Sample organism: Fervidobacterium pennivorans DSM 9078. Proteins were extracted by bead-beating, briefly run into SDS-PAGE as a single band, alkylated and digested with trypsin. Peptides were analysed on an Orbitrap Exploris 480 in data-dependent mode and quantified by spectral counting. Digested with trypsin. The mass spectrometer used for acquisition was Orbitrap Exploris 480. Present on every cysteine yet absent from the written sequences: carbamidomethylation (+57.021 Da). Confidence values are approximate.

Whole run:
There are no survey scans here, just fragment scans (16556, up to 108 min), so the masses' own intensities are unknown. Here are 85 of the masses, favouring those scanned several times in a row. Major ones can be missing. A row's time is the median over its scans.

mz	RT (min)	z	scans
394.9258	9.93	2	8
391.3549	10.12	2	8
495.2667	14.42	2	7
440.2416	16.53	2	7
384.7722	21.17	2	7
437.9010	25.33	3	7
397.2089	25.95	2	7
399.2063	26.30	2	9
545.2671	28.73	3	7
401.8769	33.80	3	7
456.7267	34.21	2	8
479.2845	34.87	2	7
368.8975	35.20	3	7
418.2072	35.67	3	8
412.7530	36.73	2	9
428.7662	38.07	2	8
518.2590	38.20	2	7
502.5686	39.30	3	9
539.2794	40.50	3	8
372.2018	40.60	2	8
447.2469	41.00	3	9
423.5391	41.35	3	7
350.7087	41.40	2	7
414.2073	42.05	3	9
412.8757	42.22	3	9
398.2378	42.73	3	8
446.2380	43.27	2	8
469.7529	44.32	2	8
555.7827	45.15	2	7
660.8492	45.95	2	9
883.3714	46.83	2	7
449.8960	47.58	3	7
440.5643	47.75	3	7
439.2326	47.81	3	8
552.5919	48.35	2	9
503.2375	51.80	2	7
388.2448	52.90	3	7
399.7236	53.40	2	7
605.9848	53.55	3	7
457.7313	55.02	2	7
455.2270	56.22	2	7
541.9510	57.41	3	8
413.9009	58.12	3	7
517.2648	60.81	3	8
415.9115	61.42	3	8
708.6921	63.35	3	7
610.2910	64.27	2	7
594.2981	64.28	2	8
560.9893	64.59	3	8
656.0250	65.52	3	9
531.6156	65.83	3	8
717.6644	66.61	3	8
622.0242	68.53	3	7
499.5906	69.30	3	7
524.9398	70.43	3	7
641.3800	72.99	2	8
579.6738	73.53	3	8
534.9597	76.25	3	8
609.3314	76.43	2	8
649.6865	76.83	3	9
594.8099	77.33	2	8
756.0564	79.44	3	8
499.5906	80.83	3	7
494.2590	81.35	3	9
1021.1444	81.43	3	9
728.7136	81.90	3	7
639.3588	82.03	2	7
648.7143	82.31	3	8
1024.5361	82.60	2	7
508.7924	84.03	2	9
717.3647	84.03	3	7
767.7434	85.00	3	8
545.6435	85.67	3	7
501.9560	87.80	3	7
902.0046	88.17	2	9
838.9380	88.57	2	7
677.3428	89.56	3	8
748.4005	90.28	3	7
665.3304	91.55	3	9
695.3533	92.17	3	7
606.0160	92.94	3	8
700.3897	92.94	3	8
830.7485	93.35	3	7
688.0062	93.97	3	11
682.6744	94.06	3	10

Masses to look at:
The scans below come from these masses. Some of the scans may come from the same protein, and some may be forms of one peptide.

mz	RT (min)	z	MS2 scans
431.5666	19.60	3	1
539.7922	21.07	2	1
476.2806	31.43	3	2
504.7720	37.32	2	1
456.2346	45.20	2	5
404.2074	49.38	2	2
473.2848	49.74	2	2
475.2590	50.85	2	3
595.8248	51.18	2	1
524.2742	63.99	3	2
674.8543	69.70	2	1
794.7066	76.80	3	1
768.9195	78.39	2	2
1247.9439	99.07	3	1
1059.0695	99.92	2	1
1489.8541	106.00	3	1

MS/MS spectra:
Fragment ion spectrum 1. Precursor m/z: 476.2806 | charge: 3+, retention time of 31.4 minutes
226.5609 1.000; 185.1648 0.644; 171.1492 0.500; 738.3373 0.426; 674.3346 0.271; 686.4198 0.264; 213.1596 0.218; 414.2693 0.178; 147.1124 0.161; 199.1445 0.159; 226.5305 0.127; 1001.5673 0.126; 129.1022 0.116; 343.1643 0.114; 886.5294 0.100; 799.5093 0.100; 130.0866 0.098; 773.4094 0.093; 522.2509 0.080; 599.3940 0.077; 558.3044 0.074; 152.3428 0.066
Match: VVLNDSISGKPAVK
Match confidence: 99%
Source protein: Pyrrolo-quinoline quinone repeat domain-containing protein (Ferpe_0867, H9UBT8)
Fragment matches: 129.1022 = y(1)-H2O, 130.0866 = y(1)-NH3, 147.1124 = y(1), 171.1492 = a(2), 199.1445 = b(2), 343.1643 = internal-LND, 414.2693 = y(4), 558.3044 = y(11)(2+), 599.3940 = y(6), 686.4198 = y(7), 799.5093 = y(8), 886.5294 = y(9), 1001.5673 = y(10)

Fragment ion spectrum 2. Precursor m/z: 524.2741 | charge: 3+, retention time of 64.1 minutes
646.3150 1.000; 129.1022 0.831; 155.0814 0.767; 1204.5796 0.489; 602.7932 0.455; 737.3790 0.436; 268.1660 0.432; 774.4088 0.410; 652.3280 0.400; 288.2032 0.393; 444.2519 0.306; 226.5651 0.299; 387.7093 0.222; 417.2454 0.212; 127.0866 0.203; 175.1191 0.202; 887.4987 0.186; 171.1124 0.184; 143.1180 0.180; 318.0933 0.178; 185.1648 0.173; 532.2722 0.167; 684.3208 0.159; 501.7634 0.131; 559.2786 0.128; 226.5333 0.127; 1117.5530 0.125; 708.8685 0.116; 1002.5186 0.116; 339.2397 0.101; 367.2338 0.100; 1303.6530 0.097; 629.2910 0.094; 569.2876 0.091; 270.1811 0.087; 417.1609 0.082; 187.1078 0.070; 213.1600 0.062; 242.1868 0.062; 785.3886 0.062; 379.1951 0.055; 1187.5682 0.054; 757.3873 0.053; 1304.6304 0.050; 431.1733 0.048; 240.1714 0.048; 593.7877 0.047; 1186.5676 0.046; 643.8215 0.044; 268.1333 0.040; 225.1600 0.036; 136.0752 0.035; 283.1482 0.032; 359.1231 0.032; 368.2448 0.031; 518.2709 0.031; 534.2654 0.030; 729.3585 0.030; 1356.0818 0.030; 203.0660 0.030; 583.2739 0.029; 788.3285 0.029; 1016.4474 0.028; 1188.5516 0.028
Match: unassigned

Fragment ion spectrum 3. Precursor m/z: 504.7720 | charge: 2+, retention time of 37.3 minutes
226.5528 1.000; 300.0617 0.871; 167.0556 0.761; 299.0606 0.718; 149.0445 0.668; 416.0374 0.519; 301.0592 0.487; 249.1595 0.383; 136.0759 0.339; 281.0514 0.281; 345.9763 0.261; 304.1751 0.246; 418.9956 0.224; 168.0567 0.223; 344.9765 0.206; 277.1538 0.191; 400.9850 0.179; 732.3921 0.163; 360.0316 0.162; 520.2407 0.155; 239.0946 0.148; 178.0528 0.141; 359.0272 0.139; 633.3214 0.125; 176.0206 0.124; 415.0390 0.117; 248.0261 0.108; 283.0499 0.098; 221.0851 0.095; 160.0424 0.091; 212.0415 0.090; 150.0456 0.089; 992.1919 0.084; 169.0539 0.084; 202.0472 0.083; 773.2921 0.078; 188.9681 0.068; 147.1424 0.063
Match: LYVIDSNGK
Match confidence: 90%
Source protein: Pyrrolo-quinoline quinone repeat domain-containing protein (Ferpe_0867, H9UBT8)
Fragment matches: 136.0759 = imm(Y), 249.1595 = a(2), 277.1538 = b(2), 520.2407 = y(5), 633.3214 = y(6), 732.3921 = y(7)

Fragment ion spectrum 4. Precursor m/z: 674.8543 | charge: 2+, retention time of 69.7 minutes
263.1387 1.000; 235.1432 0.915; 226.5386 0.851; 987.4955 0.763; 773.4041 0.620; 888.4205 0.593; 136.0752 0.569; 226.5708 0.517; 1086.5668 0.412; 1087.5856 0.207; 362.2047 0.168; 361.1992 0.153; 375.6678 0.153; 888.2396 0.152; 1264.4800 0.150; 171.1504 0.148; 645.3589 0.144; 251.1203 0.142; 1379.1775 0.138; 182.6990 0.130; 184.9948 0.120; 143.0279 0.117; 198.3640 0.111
Match: VYVVDGAGNLWR
Match confidence: 99%
Source protein: Pyrrolo-quinoline quinone repeat domain-containing protein (Ferpe_0867, H9UBT8)
Fragment matches: 136.0752 = imm(Y), 235.1432 = a(2), 263.1387 = b(2), 361.1992 = y(2), 362.2047 = b(3), 645.3589 = y(5), 773.4041 = y(7), 888.4205 = y(8), 987.4955 = y(9), 1086.5668 = y(10)

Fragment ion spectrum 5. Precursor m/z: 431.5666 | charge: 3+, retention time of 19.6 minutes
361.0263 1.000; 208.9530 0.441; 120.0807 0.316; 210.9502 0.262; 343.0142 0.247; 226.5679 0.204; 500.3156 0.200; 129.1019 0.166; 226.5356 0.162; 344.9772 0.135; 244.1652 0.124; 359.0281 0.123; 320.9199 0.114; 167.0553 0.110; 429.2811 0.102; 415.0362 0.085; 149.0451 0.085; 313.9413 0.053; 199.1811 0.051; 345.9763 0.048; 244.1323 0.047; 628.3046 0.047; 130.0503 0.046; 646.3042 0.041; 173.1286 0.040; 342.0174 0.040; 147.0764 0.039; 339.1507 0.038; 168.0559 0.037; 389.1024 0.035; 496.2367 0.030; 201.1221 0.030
Match: DKSIDSFAGKPK
Match confidence: 90%
Source protein: Pyrrolo-quinoline quinone repeat domain-containing protein (Ferpe_0867, H9UBT8)
Fragment matches: 120.0807 = imm(F), 129.1019 = y(1)-H2O, 244.1323 = b(2), 244.1652 = y(2), 429.2811 = y(4), 500.3156 = y(5), 646.3042 = b(6)

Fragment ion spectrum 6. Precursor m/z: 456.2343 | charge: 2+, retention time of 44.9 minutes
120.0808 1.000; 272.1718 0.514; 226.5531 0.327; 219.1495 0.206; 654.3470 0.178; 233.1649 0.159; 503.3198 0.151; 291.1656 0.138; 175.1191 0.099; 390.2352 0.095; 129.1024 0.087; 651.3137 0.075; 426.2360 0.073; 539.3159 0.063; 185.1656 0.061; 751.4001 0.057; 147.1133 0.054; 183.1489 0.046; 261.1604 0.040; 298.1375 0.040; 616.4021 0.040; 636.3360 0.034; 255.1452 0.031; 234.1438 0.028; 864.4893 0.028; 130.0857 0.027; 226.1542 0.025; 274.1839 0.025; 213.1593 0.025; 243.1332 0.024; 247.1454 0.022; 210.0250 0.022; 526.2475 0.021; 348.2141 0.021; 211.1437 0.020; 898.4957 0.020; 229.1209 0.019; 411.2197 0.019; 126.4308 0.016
Match: unknown
Part of the spectrum fits: KPEAIDPILVGSK, 3+, precursor 456.27. Ions: 147.1133 = y(1), 226.1542 = b(2), 234.1438 = y(2), 291.1656 = y(3), 390.2352 = y(4), 426.2360 = b(4), 503.3198 = y(5), 539.3159 = b(5), 616.4021 = y(6), 654.3470 = b(6), 751.4001 = b(7)

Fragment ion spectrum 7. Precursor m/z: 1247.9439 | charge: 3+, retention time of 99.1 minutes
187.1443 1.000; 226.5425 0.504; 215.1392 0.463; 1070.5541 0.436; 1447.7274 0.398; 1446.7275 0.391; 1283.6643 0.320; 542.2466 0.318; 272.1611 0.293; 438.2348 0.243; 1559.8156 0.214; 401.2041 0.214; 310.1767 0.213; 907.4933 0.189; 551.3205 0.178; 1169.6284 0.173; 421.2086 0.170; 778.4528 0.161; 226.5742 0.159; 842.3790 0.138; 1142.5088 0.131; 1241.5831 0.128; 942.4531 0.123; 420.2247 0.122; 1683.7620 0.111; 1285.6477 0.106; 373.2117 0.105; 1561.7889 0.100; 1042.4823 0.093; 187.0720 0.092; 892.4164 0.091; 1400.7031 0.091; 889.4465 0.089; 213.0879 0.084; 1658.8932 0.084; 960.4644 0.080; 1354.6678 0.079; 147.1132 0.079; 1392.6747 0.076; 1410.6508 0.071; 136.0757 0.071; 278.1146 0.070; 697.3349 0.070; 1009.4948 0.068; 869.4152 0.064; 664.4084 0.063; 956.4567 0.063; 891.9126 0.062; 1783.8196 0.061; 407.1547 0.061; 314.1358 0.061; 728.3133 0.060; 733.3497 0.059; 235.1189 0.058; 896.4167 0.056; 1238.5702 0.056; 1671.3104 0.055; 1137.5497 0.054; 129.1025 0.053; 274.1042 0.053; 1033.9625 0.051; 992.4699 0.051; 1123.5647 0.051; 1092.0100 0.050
Match: none found

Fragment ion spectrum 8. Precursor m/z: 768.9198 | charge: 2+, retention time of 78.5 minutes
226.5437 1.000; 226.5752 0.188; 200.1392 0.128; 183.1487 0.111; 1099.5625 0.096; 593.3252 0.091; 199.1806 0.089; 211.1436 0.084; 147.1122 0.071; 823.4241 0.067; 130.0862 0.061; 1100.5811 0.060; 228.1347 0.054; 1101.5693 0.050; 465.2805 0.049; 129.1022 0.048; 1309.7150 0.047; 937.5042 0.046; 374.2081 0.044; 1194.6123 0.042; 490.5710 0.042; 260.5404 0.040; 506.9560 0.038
Match: NLPIYLETPYVSK
Match confidence: 90%
Source protein: Pyrrolo-quinoline quinone repeat domain-containing protein (Ferpe_0867, H9UBT8)
Fragment matches: 129.1022 = y(1)-H2O, 130.0862 = y(1)-NH3, 147.1122 = y(1), 200.1392 = a(2), 228.1347 = b(2), 374.2081 = internal-PIY, 593.3252 = y(5), 823.4241 = y(7), 1099.5625 = y(9), 1309.7150 = y(11)

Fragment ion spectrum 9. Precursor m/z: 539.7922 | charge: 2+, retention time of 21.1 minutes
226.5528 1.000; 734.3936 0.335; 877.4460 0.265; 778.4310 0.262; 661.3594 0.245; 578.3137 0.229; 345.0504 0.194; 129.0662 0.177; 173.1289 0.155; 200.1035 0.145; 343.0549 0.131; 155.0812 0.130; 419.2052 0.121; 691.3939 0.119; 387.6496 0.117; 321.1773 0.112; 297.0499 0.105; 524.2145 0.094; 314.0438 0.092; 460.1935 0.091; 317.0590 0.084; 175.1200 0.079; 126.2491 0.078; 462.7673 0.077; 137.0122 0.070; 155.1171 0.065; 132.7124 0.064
Match: GAATSIGTVSSK
Match confidence: 99%
Source protein: Pyrrolo-quinoline quinone repeat domain-containing protein (Ferpe_0867, H9UBT8)
Fragment matches: 129.0662 = b(2), 200.1035 = b(3), 321.1773 = y(3), 578.3137 = y(6), 691.3939 = y(7), 778.4310 = y(8)

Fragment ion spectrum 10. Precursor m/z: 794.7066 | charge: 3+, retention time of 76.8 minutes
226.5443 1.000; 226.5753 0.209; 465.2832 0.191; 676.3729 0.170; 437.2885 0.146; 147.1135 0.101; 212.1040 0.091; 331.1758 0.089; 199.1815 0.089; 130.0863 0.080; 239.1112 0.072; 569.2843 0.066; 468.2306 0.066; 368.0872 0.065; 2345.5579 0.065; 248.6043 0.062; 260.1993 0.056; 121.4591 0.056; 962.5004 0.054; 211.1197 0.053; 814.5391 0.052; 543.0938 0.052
Match: no peptide assigned

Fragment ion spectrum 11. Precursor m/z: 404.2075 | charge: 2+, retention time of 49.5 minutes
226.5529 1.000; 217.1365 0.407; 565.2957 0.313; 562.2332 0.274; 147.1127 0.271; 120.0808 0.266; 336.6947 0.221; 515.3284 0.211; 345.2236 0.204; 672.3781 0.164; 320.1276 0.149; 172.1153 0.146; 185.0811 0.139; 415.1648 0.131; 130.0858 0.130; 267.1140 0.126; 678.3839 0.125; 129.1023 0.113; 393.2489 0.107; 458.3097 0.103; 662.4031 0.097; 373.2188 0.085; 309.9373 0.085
Match: none found

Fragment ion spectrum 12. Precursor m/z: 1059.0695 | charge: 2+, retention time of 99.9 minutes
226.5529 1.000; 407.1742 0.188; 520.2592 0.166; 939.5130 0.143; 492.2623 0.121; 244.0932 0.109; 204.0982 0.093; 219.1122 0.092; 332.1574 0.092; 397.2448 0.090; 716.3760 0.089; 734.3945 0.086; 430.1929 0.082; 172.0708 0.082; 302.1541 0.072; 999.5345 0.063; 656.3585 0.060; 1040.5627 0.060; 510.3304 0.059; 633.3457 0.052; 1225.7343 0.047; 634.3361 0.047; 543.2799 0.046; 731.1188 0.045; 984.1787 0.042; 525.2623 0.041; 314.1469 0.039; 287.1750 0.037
Match: AFMGIITPSVLISNLDIAGNA
Match confidence: 90%
Source protein: Zn-dependent protease-like protein (Ferpe_1908, H9UEL4)
Fragment matches: 204.0982 = y(2), 219.1122 = b(2), 244.0932 = y(3)-NH3, 302.1541 = internal-MGI, 314.1469 = y(4)-H2O, 332.1574 = y(4), 397.2448 = internal-PSVL, 407.1742 = b(4), 430.1929 = internal-SNLD, 492.2623 = a(5), 510.3304 = internal-PSVLI, 520.2592 = b(5), 633.3457 = b(6), 716.3760 = b(7)-H2O, 734.3945 = b(7), 999.5345 = b(10)-H2O

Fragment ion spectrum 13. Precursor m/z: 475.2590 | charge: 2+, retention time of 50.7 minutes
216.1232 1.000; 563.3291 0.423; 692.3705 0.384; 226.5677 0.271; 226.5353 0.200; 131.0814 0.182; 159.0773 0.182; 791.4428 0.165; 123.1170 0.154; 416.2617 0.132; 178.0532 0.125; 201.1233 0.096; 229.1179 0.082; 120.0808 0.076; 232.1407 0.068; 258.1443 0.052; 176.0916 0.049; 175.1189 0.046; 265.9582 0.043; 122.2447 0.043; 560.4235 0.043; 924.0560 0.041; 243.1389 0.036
Match: SAVEFAIGR
Match confidence: 99%
Source protein: Zn-dependent protease-like protein (Ferpe_1908, H9UEL4)
Fragment matches: 120.0808 = imm(F), 131.0814 = a(2), 159.0773 = b(2), 175.1189 = y(1), 201.1233 = internal-VE-CO, 229.1179 = internal-VE, 232.1407 = y(2), 258.1443 = b(3), 416.2617 = y(4), 563.3291 = y(5), 692.3705 = y(6), 791.4428 = y(7)

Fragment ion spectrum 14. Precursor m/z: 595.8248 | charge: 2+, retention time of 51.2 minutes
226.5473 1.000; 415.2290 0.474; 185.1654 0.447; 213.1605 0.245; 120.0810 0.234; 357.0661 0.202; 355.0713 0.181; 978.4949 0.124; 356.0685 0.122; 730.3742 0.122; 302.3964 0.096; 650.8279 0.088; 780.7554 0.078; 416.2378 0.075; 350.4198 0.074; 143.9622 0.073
Match: VLFTDTVPNGK
Match confidence: 90%
Source protein: Pyrrolo-quinoline quinone repeat domain-containing protein (Ferpe_0867, H9UBT8)
Fragment matches: 120.0810 = imm(F), 185.1654 = a(2), 213.1605 = b(2), 415.2290 = y(4), 730.3742 = y(7), 978.4949 = y(9)

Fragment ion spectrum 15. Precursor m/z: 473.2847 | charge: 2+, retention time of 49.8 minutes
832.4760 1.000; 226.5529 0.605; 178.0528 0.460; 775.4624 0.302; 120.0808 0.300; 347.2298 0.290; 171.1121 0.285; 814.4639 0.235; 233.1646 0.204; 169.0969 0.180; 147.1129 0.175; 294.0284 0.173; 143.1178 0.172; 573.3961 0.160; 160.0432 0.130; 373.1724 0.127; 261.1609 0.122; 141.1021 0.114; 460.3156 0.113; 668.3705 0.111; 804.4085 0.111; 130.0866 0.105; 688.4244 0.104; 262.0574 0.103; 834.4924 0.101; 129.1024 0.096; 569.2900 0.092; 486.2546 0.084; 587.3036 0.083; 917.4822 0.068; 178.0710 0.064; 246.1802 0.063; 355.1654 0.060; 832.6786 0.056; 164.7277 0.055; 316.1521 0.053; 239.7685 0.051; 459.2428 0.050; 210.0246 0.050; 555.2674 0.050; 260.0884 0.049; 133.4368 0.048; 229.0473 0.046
Match: IGSDILTVK
Match confidence: 99%
Source protein: Zn-dependent protease-like protein (Ferpe_1908, H9UEL4)
Fragment matches: 129.1024 = y(1)-H2O, 130.0866 = y(1)-NH3, 143.1178 = a(2), 147.1129 = y(1), 171.1121 = b(2), 246.1802 = y(2), 260.0884 = internal-GSD, 316.1521 = internal-SDI, 347.2298 = y(3), 355.1654 = b(4)-H2O, 373.1724 = b(4), 460.3156 = y(4), 486.2546 = b(5), 573.3961 = y(5), 688.4244 = y(6), 775.4624 = y(7), 814.4639 = y(8)-H2O, 832.4760 = y(8)

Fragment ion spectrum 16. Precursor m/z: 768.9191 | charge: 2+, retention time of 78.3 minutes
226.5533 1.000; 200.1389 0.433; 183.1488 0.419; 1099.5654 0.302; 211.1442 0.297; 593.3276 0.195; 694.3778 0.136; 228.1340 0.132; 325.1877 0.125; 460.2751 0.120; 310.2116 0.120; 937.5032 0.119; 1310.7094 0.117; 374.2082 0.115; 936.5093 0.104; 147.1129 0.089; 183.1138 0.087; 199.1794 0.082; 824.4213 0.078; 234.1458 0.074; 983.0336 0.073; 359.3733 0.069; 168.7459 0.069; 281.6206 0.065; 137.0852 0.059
Same precursor as scan 8 and at about the same time. Recurring here: that scan's b(2), y(1), y(5) and y(9).
Match: NLPIYLETPYVSK
Match confidence: 99%
Source protein: Pyrrolo-quinoline quinone repeat domain-containing protein (Ferpe_0867, H9UBT8)
Fragment matches: 147.1129 = y(1), 200.1389 = a(2), 228.1340 = b(2), 234.1458 = y(2), 325.1877 = b(3), 374.2082 = internal-PIY, 593.3276 = y(5), 694.3778 = y(6), 936.5093 = y(8), 1099.5654 = y(9)

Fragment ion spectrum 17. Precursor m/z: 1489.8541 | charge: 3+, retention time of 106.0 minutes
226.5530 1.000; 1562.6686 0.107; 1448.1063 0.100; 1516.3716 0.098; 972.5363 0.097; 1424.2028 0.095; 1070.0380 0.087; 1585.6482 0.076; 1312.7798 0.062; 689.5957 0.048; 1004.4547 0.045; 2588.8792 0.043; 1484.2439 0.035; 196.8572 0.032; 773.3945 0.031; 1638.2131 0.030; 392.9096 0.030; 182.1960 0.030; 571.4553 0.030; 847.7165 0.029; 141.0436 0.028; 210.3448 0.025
Match: unassigned

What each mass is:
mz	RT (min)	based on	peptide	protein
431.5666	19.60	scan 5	DKSIDSFAGKPK	Pyrrolo-quinoline quinone repeat domain-containing protein (H9UBT8)
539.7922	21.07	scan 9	GAATSIGTVSSK	Pyrrolo-quinoline quinone repeat domain-containing protein (H9UBT8)
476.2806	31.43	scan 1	VVLNDSISGKPAVK	Pyrrolo-quinoline quinone repeat domain-containing protein (H9UBT8)
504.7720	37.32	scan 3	LYVIDSNGK	Pyrrolo-quinoline quinone repeat domain-containing protein (H9UBT8)
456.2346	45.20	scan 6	unlabelled	-
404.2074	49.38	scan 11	unlabelled	-
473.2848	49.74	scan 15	IGSDILTVK	Zn-dependent protease-like protein (H9UEL4)
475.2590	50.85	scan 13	SAVEFAIGR	Zn-dependent protease-like protein (H9UEL4)
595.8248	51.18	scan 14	VLFTDTVPNGK	Pyrrolo-quinoline quinone repeat domain-containing protein (H9UBT8)
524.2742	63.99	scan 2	unlabelled	-
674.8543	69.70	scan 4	VYVVDGAGNLWR	Pyrrolo-quinoline quinone repeat domain-containing protein (H9UBT8)
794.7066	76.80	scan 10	unlabelled	-
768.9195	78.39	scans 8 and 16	NLPIYLETPYVSK	Pyrrolo-quinoline quinone repeat domain-containing protein (H9UBT8)
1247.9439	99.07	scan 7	unlabelled	-
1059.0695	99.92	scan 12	AFMGIITPSVLISNLDIAGNA	Zn-dependent protease-like protein (H9UEL4)
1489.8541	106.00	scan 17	unlabelled	-

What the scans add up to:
- Scans 1, 3, 4, 5, 8, 9, 14 and 16: 7 peptides of Pyrrolo-quinoline quinone repeat domain-containing protein (Ferpe_0867, H9UBT8). These scans cover residues 96-107, 318-331, 454-490, 539-547 and 558-568 of its 612 residues.
- Scans 12, 13 and 15: 3 peptides of Zn-dependent protease-like protein (Ferpe_1908, H9UEL4). These scans cover residues 182-190, 262-270 and 415-435 of its 435 residues.